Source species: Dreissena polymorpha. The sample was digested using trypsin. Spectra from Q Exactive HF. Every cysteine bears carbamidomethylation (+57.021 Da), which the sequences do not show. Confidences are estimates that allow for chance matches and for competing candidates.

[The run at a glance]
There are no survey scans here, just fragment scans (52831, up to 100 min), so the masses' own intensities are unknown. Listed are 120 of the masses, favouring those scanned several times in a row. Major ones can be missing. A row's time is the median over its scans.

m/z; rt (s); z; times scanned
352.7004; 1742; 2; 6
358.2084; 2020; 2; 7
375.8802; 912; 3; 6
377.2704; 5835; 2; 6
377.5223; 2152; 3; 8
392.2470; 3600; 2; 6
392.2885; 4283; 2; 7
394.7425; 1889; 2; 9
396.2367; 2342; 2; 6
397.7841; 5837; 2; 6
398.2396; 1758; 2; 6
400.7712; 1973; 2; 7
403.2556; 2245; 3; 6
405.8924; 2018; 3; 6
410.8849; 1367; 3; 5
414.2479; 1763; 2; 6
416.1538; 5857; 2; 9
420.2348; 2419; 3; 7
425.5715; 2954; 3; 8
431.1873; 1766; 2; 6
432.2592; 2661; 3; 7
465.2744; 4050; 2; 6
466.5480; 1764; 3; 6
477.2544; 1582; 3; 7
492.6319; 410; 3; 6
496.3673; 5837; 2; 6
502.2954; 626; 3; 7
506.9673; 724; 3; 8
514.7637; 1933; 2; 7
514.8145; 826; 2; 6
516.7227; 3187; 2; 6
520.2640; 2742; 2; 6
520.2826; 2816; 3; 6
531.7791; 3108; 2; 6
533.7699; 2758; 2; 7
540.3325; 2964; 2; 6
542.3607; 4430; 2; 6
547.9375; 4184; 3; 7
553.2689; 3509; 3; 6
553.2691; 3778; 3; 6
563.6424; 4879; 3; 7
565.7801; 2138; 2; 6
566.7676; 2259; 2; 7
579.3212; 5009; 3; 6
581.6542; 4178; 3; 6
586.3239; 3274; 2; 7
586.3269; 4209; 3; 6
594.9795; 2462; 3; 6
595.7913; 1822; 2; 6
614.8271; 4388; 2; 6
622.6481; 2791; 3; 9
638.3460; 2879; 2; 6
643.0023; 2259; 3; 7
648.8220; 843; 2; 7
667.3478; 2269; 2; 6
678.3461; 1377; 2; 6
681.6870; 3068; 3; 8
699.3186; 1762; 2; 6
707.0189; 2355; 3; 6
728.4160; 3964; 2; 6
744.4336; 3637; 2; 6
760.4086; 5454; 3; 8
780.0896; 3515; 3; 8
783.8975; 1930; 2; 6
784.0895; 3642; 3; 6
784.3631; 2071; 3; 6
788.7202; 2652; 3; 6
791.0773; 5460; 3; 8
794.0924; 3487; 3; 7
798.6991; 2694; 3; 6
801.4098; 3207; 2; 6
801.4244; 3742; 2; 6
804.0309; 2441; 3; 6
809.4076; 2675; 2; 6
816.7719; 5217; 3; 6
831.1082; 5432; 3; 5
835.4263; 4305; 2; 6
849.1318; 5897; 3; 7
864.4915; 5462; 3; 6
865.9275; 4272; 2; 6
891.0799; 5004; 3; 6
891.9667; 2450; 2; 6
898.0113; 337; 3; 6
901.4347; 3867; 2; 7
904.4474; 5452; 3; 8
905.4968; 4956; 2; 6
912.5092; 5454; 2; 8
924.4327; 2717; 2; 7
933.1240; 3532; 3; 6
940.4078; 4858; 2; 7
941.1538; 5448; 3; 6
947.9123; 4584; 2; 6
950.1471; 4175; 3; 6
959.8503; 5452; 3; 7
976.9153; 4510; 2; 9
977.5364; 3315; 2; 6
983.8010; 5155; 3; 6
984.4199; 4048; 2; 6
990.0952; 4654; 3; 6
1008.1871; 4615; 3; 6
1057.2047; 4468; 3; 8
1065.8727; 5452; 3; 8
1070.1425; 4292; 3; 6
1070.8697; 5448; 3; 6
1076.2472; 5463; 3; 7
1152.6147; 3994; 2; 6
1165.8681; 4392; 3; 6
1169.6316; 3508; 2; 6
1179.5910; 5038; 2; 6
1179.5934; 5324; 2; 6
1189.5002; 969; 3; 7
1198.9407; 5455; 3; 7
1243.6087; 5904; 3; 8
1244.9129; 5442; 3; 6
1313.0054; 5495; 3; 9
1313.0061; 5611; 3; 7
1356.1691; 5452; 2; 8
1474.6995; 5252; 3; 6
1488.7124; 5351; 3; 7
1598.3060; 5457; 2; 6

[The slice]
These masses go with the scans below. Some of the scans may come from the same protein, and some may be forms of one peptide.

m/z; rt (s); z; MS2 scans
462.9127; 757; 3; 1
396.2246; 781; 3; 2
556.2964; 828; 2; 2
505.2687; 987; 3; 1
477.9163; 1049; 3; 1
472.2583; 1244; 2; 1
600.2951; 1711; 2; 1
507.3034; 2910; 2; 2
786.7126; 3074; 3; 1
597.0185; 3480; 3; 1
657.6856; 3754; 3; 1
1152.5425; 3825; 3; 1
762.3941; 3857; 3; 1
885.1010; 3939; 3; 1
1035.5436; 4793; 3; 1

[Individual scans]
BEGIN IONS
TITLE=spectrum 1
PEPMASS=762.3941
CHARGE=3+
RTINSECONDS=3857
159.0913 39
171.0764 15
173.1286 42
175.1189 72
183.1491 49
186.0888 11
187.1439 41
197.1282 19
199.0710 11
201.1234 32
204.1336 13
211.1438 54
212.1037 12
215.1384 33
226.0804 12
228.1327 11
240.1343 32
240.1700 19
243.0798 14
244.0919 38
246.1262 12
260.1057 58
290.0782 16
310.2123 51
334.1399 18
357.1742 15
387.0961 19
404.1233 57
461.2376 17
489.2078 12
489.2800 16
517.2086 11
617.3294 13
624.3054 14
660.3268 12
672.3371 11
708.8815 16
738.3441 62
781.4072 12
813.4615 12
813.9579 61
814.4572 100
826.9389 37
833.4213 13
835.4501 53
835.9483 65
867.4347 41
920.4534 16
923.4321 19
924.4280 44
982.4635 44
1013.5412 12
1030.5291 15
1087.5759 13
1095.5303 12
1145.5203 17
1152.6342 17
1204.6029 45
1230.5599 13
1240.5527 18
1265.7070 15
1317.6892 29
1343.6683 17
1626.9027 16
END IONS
Ranking:
1. VCENIPIVLCGNKVDIK[Carbamyl]DR (30%)
Protein: GTP-binding nuclear protein (DPMN_015507, A0A9D4S683), if the peptide is right
What each peak is: 175.1189 y1, 835.9483 y14^2+ isotope, 260.1057 b2, 835.4501 y14^2+, 826.9389 y14-17^2+, 1343.6683 y11-17, 461.2376 y3, 624.3054 y10^2+, 1087.5759 y9, 1230.5599 y10-17, 1013.5412 y17^2+, 672.3371 y5-17

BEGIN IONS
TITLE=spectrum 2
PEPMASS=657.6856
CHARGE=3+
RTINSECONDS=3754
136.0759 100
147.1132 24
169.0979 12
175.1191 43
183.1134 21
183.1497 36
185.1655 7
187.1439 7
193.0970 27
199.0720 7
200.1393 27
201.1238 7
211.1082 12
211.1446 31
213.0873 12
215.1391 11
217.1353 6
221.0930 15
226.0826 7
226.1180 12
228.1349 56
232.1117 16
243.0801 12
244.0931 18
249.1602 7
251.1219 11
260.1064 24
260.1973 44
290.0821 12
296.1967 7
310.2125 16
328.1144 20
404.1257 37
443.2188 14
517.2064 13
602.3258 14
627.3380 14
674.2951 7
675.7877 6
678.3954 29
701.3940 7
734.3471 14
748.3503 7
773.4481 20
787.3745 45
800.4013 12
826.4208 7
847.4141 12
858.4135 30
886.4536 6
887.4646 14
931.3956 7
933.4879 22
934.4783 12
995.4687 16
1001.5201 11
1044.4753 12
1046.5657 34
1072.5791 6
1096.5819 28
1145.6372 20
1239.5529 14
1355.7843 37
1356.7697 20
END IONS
Ranking:
1. VCENIPIVLCGNKVDIK (99%)
Protein: GTP-binding nuclear protein (DPMN_015507, A0A9D4S683)
What each peak is: 260.1973 y2, 404.1257 int. CEN, 1355.7843 y12, 1046.5657 y9, 678.3954 y12^2+, 260.1064 b2, 147.1132 y1, 933.4879 y8, 1145.6372 y10, 773.4481 y7, 232.1117 a2, 310.2125 int. PIV, 517.2064 int. CENI, 847.4141 b15-18^2+, 826.4208 b7

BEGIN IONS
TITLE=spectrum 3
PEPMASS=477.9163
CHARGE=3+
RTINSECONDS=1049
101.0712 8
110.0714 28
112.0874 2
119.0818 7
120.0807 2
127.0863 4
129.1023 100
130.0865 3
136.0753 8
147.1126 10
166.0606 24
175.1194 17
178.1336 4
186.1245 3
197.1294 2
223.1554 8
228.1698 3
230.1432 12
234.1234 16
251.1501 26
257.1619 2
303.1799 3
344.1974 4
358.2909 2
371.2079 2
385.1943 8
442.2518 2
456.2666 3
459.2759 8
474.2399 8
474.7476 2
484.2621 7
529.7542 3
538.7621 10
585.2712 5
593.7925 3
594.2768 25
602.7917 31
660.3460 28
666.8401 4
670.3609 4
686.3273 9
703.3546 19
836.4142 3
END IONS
Ranking:
1. VKQEMELDRQR (99%)
Protein: RRM domain-containing protein (DPMN_046168, A0A9D4D5G6)
What each peak is: 602.7917 y9^2+, 594.2768 y9-17^2+, 175.1194 y1, 230.1432 y3^2+, 538.7621 y8^2+, 459.2759 y3, 101.0712 immonium Q, 474.2399 y7^2+, 670.3609 y5-17, 344.1974 y5^2+, 666.8401 y10^2+, 228.1698 b2, 593.7925 y9-18^2+, 529.7542 y8-18^2+, 303.1799 y2, 112.0874 immonium R-17, 442.2518 y3-17

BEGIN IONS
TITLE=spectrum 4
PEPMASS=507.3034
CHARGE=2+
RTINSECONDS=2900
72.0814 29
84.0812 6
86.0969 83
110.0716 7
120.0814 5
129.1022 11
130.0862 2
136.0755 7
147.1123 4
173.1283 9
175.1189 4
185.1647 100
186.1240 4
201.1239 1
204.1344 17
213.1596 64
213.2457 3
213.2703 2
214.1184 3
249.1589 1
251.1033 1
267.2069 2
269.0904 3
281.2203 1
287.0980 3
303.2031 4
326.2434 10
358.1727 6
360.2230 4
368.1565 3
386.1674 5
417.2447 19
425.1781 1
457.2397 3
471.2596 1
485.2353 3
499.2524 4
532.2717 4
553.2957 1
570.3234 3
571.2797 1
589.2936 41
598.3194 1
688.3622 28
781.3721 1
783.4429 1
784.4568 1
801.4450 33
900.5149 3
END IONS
Ranking:
1. LVLVGDGGVGK (99%)
Protein: GTP-binding nuclear protein (DPMN_015507, A0A9D4S683)
What each peak is: 185.1647 a2, 86.0969 immonium L/I, 213.1596 b2, 589.2936 y7, 801.4450 y9, 72.0814 immonium V, 688.3622 y8, 417.2447 y5, 204.1344 y2, 129.1022 y1-18, 326.2434 b3, 84.0812 immonium K-17, 303.2031 y3, 147.1123 y1, 532.2717 y6, 186.1240 y2-18, 360.2230 y4, 287.0980 int. GDGG, 900.5149 y10, 214.1184 int. GGV, 130.0862 y1-17, 783.4429 y9-18, 571.2797 y7-18

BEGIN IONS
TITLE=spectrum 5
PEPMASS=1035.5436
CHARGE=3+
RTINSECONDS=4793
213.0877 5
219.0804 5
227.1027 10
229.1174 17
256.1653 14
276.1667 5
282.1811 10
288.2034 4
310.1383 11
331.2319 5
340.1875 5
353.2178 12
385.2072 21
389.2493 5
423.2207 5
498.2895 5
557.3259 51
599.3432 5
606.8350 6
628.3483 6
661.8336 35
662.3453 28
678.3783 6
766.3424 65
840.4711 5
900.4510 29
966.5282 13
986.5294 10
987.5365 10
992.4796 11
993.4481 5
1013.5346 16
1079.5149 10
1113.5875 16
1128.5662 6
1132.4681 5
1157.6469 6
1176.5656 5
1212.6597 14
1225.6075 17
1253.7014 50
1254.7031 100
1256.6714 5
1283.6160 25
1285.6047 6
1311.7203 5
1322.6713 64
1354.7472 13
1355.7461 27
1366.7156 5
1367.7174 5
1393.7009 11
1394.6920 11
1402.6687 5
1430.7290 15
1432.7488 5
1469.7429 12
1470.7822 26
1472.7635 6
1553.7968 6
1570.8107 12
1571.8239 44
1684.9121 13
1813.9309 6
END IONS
Ranking:
1. KLVGDPNLEFVAM[Oxidation]PALAPPDLPMDPELAK (90%)
Protein: GTP-binding nuclear protein (DPMN_015507, A0A9D4S683)
What each peak is: 1322.6713 y12, 557.3259 y5, 661.8336 y12^2+, 900.4510 y8, 385.2072 int. LVGD, 1225.6075 y11, 1113.5875 b10, 1013.5346 y9, 1430.7290 b13, 256.1653 int. ALA, 1212.6597 b11, 966.5282 b9, 353.2178 int. PALA, 310.1383 int. PPD, 1393.7009 y13, 282.1811 int. PAL, 1128.5662 y10, 606.8350 b11^2+, 423.2207 int. PPDL, 340.1875 int. PEL, 331.2319 y3

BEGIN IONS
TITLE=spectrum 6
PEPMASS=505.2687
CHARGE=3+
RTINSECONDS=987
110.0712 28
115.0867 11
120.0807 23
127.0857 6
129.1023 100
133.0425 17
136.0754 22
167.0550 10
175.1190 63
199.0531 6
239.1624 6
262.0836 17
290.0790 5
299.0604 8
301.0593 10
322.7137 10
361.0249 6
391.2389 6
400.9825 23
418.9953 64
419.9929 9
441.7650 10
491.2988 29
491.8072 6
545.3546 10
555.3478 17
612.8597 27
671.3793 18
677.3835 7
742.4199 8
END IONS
Ranking:
1. CEDKVTHVTIRR (99%)
Protein: protein-tyrosine-phosphatase (DPMN_168460, A0A9D4IZN8)
What each peak is: 175.1190 y1, 491.2988 y8^2+, 110.0712 immonium H, 612.8597 y10^2+, 555.3478 y9^2+, 133.0425 a1, 262.0836 a2, 545.3546 y4, 441.7650 y7^2+, 322.7137 y5^2+, 677.3835 y11^2+, 391.2389 y6^2+, 290.0790 b2

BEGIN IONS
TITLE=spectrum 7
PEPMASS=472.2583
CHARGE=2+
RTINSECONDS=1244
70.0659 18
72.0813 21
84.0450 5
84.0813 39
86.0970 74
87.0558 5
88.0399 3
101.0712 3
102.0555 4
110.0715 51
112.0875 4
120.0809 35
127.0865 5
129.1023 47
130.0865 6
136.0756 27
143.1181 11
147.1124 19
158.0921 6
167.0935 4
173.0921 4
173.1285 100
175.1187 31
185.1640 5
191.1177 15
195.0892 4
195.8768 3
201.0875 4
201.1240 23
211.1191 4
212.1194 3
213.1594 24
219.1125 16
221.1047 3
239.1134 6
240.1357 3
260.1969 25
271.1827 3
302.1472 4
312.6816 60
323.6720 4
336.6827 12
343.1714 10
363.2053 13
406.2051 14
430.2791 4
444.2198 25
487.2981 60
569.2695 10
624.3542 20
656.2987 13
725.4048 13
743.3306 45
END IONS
Ranking:
1. FATHGAALR (98%)
Protein: RRM domain-containing protein (DPMN_046168, A0A9D4D5G6)
What each peak is: 86.0970 immonium L/I, 487.2981 y5, 312.6816 y6^2+, 110.0715 immonium H, 120.0809 immonium F, 175.1187 y1, 624.3542 y6, 219.1125 b2, 191.1177 a2, 725.4048 y7, 363.2053 y7^2+, 158.0921 y1-17, 239.1134 int. TH, 173.0921 int. AT, 195.0892 int. HG, 430.2791 y4, 211.1191 int. TH-28, 302.1472 b3-18, 112.0875 immonium R-17, 167.0935 int. HG-28, 221.1047 int. TH-18

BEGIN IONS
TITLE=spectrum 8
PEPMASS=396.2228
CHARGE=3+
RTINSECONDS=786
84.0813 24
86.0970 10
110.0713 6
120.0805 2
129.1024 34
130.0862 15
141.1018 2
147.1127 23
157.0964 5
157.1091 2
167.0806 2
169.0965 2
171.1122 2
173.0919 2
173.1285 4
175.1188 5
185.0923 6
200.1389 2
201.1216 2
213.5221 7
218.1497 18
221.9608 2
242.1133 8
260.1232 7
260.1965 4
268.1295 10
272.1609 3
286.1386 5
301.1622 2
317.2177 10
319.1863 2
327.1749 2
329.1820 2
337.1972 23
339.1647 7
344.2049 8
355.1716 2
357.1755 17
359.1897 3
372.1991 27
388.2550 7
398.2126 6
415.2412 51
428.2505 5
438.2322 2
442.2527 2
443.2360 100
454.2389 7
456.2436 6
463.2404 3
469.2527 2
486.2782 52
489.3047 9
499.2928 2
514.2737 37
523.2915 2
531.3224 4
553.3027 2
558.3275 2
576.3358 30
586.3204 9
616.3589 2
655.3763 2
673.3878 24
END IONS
Ranking:
1. RSGAAAPSTAVAK (99%)
Protein: Ribosomal protein L37 (DPMN_084408, A0A9D3YDS1)
What each peak is: 443.2360 b5, 486.2782 a6, 415.2412 a5, 514.2737 b6, 129.1024 y1-18, 576.3358 y6, 372.1991 b4, 84.0813 immonium K-17, 673.3878 y7, 337.1972 y7^2+, 147.1127 y1, 218.1497 y2, 357.1755 int. APST, 130.0862 y1-17, 268.1295 int. PST-18, 317.2177 y3, 489.3047 y5, 242.1133 int. STA-18, 344.2049 a4, 388.2550 y4, 260.1232 int. STA, 456.2436 int. PSTAV, 185.0923 int. PS, 286.1386 int. PST, 157.0964 int. PS-28, 359.1897 int. STAV, 272.1609 int. TAV, 355.1716 b4-17, 301.1622 b3, 558.3275 y6-18, 201.1216 y2-17, 141.1018 int. AP-28, 167.0806 int. PS-18, 173.0919 int. TA, 200.1389 y2-18, 171.1122 int. AV, 655.3763 y7-18, 169.0965 int. AP

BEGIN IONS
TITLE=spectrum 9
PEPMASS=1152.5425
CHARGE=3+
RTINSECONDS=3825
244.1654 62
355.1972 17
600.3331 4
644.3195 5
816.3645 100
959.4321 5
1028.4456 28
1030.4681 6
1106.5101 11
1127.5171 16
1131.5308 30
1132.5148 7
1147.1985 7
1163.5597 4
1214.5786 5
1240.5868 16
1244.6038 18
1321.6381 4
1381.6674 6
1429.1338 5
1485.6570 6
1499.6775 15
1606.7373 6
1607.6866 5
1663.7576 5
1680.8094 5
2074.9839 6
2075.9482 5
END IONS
Ranking:
1. VCLRDGDPDVLGSDYINANHITAEDDNIEPK (99%)
Protein: protein-tyrosine-phosphatase (DPMN_168460, A0A9D4IZN8)
What each peak is: 816.3645 b7, 244.1654 y2, 1131.5308 y10, 1028.4456 b9, 1244.6038 y11, 355.1972 y3-18, 1127.5171 b10, 1240.5868 b11, 1499.6775 b14, 1106.5101 b20^2+, 1606.7373 b29^2+, 1030.4681 y9, 1485.6570 b27^2+, 1381.6674 y12, 2074.9839 b19, 1214.5786 y22^2+, 1680.8094 y15, 644.3195 b5, 1663.7576 y15-17, 959.4321 y8, 600.3331 y5

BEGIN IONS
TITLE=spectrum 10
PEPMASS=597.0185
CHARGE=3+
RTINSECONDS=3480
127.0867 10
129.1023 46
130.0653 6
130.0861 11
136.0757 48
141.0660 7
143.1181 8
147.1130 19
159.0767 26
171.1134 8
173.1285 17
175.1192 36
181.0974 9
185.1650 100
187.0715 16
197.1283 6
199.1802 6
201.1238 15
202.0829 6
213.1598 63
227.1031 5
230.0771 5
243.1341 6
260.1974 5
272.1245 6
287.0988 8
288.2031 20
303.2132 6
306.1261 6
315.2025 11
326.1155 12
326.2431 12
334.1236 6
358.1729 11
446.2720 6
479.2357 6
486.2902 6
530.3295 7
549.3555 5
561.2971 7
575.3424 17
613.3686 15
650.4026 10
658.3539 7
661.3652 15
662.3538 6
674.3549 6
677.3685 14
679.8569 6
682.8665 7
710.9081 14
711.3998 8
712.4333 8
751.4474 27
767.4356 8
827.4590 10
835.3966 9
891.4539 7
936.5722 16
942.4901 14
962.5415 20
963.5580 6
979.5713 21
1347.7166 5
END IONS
Relative to scan 4, this peptide measures about 775.44 Da heavier. The peaks in common include that scan's b2 and b3. Shifted by that mass: that scan's y2 to 979.5713 (y8 here).
Ranking:
1. LVLVGDGGVGK[Carbamyl]TTFVKR (80%)
Protein: GTP-binding nuclear protein (DPMN_015507, A0A9D4S683), if the peptide is right
What each peak is: 185.1650 a2, 213.1598 b2, 175.1192 y1, 751.4474 y6, 979.5713 y8, 962.5415 y8-17, 326.2431 b3, 650.4026 y5, 711.3998 b8, 287.0988 int. GDGG, 682.8665 y13^2+, 303.2132 y2, 674.3549 y13-17^2+, 272.1245 int. VGD, 230.0771 int. GDG, 549.3555 y4, 1347.7166 y13-17

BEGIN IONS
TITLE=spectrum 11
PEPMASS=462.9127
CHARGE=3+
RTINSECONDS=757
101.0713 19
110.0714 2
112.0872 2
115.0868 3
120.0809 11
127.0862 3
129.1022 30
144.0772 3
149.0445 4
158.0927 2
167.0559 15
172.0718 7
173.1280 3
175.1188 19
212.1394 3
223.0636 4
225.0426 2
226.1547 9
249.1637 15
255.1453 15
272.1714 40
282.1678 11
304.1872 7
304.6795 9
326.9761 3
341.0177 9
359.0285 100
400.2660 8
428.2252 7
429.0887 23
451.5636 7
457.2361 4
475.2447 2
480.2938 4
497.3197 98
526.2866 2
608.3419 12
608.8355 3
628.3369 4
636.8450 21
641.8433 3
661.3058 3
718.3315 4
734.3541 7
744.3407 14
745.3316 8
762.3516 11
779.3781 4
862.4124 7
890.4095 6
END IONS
Ranking:
1. NGFREGTQPKPR (99%)
Protein: Ribosomal protein L37 (DPMN_084408, A0A9D3YDS1)
What each peak is: 497.3197 y4, 272.1714 y2, 636.8450 y11^2+, 101.0713 immonium Q, 175.1188 y1, 255.1453 y2-17, 249.1637 y4^2+, 744.3407 b7-18, 762.3516 b7, 120.0809 immonium F, 304.6795 y5-17^2+, 226.1547 int. PK, 745.3316 b7-17, 400.2660 y3, 862.4124 a8, 734.3541 a7, 172.0718 b2, 890.4095 b8, 457.2361 parent-17^3+, 480.2938 y4-17, 628.3369 y11-17^2+, 144.0772 a2, 661.3058 b6, 526.2866 y9-17^2+, 158.0927 y1-17, 475.2447 b4, 112.0872 immonium R-17

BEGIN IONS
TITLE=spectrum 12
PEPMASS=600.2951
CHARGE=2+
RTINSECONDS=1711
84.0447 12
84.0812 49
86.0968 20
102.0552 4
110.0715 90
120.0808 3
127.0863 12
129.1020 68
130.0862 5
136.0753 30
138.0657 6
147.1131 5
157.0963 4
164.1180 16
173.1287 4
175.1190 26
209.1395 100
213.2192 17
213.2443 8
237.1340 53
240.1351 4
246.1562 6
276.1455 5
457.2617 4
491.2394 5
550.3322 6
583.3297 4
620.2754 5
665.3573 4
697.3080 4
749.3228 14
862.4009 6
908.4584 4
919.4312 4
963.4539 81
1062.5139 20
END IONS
Ranking:
1. HVTLEEMQGR (99%)
Protein: tRNA-binding domain-containing protein (DPMN_060387, A0A9D4C5N4)
What each peak is: 209.1395 a2, 110.0715 immonium H, 963.4539 y8, 237.1340 b2, 175.1190 y1, 1062.5139 y9, 86.0968 immonium L/I, 749.3228 y6, 84.0447 immonium E-18, 862.4009 y7, 491.2394 y4, 620.2754 y5, 102.0552 immonium E

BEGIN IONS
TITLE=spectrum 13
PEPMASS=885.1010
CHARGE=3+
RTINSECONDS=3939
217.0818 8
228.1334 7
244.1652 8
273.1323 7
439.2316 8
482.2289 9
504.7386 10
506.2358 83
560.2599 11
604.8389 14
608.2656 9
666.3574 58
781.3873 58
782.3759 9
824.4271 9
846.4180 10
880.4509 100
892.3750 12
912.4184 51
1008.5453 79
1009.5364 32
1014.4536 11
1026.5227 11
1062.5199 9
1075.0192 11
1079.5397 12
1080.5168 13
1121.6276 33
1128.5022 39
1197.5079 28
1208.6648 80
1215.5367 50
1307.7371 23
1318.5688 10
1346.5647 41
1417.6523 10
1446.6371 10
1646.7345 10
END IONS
Ranking:
1. [Acetyl]-SYGRPPPDTDSMVSLKVDNLTYR (99%)
Protein: Serine/arginine-rich splicing factor 2 (DPMN_025243, A0A9D4RD56)
What each peak is: 880.4509 y7, 506.2358 b4, 1208.6648 y10, 1008.5453 y8, 666.3574 y5, 781.3873 y6, 912.4184 b8, 1215.5367 b11, 1346.5647 b12, 1128.5022 b10, 1121.6276 y9, 1197.5079 b11-18, 1307.7371 y11, 604.8389 y10^2+, 1318.5688 a12, 608.2656 b11^2+, 217.0818 int. DT, 439.2316 y3, 228.1334 int. NL

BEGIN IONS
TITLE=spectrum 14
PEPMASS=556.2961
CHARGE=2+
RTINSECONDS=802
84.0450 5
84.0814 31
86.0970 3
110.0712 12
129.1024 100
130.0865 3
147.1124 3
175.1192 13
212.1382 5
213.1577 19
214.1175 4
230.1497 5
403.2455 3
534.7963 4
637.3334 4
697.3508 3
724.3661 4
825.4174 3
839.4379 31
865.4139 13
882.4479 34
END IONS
Ranking:
1. TKGTSSFGK[Carbamyl]R (85%)
Protein: Ribosomal protein L37 (DPMN_084408, A0A9D3YDS1)
What each peak is: 882.4479 y8, 84.0814 immonium K-17, 865.4139 y8-17, 175.1192 y1, 230.1497 b2, 212.1382 b2-18, 724.3661 y6, 637.3334 y5, 825.4174 y7, 403.2455 y3

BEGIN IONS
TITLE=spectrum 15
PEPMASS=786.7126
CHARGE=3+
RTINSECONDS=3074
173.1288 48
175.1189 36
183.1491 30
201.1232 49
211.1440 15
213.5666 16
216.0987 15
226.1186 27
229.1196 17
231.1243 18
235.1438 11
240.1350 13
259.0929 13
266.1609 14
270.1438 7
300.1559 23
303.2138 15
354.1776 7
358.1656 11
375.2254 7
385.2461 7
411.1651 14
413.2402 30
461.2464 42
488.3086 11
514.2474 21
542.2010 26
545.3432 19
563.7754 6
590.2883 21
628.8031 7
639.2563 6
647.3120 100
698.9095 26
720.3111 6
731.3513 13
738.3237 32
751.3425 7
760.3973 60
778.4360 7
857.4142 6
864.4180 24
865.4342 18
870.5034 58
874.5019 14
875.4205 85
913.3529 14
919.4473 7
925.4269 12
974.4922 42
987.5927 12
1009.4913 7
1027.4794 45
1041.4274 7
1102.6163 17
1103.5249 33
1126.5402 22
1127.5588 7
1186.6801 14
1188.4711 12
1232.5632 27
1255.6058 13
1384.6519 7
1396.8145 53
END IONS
Ranking:
1. KHPDADSLYVEEVDLGEGQTR (99%)
Protein: tRNA-binding domain-containing protein (DPMN_060387, A0A9D4C5N4)
What each peak is: 647.3120 y6, 875.4205 y8, 760.3973 y7, 201.1232 int. SL, 173.1288 int. SL-28, 1027.4794 b9, 461.2464 y4, 974.4922 y9, 175.1189 y1, 1103.5249 y10, 1232.5632 y11, 864.4180 b8, 300.1559 int. LGE, 1126.5402 b10, 514.2474 b9^2+, 590.2883 y5, 231.1243 y4^2+, 229.1196 int. VE, 266.1609 b2, 259.0929 int. EE, 1255.6058 b11, 1009.4913 b9-18, 751.3425 b7, 1384.6519 b12, 563.7754 b10^2+, 857.4142 y8-18

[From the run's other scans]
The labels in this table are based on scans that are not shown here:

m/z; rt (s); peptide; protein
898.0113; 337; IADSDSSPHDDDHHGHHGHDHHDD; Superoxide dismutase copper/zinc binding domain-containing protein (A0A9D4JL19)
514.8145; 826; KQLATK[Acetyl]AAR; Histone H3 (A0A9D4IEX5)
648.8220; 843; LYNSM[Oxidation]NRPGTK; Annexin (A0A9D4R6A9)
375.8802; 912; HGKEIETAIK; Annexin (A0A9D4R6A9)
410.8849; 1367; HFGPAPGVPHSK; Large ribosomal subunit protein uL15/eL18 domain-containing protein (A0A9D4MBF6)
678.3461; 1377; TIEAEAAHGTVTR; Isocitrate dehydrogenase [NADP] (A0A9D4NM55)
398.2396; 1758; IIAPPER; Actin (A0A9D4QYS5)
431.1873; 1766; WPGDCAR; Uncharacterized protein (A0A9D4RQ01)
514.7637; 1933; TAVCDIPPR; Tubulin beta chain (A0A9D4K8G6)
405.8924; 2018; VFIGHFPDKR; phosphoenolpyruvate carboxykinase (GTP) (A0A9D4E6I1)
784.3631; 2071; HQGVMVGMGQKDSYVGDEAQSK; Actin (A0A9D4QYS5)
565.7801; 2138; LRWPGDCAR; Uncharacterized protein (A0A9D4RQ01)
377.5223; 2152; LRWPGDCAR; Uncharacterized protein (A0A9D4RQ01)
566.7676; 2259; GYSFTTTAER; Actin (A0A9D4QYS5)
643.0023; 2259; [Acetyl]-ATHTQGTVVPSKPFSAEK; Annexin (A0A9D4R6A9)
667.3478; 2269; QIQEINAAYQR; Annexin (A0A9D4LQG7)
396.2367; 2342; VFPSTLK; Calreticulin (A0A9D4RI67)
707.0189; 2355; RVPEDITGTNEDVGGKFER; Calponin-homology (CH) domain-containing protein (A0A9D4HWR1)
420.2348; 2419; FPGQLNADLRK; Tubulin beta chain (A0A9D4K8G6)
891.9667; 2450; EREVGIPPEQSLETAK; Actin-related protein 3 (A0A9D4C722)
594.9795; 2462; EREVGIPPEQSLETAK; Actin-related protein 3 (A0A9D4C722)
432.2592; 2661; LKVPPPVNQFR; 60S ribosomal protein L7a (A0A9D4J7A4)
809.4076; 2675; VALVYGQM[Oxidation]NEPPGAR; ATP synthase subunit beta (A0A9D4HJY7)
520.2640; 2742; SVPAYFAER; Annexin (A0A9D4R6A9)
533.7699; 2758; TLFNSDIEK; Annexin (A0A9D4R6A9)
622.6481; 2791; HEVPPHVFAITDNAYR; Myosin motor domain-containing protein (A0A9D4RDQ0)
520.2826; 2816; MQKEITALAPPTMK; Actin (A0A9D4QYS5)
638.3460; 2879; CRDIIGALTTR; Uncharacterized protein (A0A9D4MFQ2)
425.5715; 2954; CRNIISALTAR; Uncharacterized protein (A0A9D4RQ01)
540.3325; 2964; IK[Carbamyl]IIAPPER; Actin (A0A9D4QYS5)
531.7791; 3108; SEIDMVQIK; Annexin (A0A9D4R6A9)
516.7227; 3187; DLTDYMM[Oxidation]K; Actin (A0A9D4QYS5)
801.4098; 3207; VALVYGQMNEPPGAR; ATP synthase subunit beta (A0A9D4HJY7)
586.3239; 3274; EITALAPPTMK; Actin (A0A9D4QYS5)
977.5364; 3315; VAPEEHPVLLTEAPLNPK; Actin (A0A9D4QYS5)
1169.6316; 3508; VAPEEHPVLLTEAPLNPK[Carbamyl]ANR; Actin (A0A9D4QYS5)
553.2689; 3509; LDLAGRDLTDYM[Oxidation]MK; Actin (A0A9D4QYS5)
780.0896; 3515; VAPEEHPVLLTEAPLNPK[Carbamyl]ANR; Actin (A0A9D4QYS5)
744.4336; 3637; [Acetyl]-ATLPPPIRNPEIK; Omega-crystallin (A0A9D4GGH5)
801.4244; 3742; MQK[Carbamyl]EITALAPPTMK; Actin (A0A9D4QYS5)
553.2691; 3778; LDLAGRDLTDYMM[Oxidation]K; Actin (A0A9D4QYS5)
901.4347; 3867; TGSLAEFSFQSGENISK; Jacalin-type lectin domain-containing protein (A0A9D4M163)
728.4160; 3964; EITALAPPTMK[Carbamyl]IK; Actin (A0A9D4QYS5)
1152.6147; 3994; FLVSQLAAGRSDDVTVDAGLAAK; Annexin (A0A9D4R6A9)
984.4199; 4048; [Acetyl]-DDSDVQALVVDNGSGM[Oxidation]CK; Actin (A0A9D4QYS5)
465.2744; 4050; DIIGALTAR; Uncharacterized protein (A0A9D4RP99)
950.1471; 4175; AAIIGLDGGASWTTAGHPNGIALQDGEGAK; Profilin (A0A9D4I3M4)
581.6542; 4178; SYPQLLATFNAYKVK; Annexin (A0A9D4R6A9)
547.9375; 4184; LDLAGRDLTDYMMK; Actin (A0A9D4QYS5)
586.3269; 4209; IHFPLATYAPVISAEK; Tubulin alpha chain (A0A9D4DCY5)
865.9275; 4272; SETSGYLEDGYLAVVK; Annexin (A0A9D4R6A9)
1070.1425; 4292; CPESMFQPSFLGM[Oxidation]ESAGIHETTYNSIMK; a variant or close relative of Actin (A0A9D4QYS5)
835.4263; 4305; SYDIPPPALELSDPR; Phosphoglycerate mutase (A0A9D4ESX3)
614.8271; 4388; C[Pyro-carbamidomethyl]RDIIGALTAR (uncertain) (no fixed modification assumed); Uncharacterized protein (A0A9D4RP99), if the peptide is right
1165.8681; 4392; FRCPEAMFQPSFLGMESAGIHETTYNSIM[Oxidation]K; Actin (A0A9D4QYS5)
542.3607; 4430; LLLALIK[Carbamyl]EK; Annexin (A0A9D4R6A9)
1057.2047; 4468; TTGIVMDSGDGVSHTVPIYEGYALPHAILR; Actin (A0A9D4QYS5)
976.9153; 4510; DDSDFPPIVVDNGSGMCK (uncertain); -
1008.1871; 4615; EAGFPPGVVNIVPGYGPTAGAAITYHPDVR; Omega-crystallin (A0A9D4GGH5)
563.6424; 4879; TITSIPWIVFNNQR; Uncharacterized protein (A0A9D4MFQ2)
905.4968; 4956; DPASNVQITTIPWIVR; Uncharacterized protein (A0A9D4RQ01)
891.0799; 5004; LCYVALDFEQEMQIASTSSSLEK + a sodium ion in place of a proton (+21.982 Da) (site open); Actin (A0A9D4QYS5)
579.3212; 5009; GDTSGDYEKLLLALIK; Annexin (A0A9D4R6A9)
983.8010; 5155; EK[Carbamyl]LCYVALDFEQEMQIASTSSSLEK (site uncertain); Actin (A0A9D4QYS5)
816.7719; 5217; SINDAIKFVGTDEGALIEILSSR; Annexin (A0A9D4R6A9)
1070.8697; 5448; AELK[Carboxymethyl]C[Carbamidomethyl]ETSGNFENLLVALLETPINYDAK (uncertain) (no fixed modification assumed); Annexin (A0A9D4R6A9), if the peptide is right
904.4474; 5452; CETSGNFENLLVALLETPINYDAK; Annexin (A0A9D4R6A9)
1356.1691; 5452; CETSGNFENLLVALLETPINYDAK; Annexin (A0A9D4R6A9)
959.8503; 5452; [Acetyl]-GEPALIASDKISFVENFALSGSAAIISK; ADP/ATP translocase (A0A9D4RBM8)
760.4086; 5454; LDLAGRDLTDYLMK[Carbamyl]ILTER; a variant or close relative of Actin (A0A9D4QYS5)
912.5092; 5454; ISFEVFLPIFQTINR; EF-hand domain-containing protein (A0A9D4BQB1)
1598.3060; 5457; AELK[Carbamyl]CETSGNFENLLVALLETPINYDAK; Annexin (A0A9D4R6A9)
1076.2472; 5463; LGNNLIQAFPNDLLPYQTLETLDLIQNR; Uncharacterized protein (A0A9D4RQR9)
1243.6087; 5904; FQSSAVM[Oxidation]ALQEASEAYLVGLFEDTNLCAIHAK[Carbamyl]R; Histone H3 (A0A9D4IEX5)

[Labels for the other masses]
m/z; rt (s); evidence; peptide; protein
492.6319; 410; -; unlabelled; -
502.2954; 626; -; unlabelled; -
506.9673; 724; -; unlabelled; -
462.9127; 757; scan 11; NGFREGTQPKPR; Ribosomal protein L37 (A0A9D3YDS1)
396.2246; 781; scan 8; RSGAAAPSTAVAK; Ribosomal protein L37 (A0A9D3YDS1)
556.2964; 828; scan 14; TKGTSSFGK[Carbamyl]R; Ribosomal protein L37 (A0A9D3YDS1)
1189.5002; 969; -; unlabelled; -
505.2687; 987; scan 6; CEDKVTHVTIRR; protein-tyrosine-phosphatase (A0A9D4IZN8)
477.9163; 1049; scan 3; VKQEMELDRQR; RRM domain-containing protein (A0A9D4D5G6)
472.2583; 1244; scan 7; FATHGAALR; RRM domain-containing protein (A0A9D4D5G6)
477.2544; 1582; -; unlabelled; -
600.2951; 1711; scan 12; HVTLEEMQGR; tRNA-binding domain-containing protein (A0A9D4C5N4)
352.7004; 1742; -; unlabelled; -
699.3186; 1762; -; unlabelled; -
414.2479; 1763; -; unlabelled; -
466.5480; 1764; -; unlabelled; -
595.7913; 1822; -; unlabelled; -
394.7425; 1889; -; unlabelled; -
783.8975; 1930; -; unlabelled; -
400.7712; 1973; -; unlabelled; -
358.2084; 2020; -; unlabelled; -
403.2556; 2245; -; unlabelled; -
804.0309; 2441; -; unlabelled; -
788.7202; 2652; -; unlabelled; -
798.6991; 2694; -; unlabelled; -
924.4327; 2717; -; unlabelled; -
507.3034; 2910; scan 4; LVLVGDGGVGK; GTP-binding nuclear protein (A0A9D4S683)
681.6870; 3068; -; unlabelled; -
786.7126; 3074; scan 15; KHPDADSLYVEEVDLGEGQTR; tRNA-binding domain-containing protein (A0A9D4C5N4)
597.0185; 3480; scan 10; LVLVGDGGVGK[Carbamyl]TTFVKR (uncertain); GTP-binding nuclear protein (A0A9D4S683), if the peptide is right
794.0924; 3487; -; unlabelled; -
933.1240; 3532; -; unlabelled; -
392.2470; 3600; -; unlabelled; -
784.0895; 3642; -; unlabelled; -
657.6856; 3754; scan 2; VCENIPIVLCGNKVDIK; GTP-binding nuclear protein (A0A9D4S683)
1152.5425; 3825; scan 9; VCLRDGDPDVLGSDYINANHITAEDDNIEPK; protein-tyrosine-phosphatase (A0A9D4IZN8)
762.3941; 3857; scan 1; VCENIPIVLCGNKVDIK[Carbamyl]DR (only a guess); GTP-binding nuclear protein (A0A9D4S683), if the peptide is right
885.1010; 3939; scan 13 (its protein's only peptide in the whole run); [Acetyl]-SYGRPPPDTDSMVSLKVDNLTYR; Serine/arginine-rich splicing factor 2 (A0A9D4RD56) (rests on one peptide)
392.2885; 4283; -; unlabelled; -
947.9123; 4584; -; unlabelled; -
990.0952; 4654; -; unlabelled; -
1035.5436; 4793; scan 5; KLVGDPNLEFVAM[Oxidation]PALAPPDLPMDPELAK; GTP-binding nuclear protein (A0A9D4S683)
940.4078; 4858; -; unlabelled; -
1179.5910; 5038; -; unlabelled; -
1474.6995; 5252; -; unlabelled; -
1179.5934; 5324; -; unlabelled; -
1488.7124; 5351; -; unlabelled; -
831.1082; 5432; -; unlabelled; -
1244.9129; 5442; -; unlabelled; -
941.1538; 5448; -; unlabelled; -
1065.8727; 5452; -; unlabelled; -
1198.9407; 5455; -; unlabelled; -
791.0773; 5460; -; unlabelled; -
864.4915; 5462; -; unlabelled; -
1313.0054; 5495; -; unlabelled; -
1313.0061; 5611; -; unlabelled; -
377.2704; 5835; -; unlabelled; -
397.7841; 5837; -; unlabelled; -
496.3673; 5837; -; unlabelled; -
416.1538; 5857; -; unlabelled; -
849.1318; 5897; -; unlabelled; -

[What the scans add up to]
- Scans 2, 4 and 5: 3 peptides of GTP-binding nuclear protein (DPMN_015507, A0A9D4S683). These scans cover residues 10-20, 108-124 and 164-192 of its 213 residues. Scans 1 and 10 may belong here too.
- Scans 3 and 7: 2 peptides of RRM domain-containing protein (DPMN_046168, A0A9D4D5G6). These scans cover residues 190-198 and 332-342 of its 547 residues.
- Scans 6 and 9: 2 peptides of protein-tyrosine-phosphatase (DPMN_168460, A0A9D4IZN8). These scans cover residues 107-118 and 240-270 of its 649 residues.
- Scans 8, 11 and 14: 3 peptides of Ribosomal protein L37 (DPMN_084408, A0A9D3YDS1). These scans cover residues 2-11 and 76-100 of its 100 residues.
- Scans 12 and 15: 2 peptides of tRNA-binding domain-containing protein (DPMN_060387, A0A9D4C5N4). These scans cover residues 204-224 and 233-242 of its 349 residues.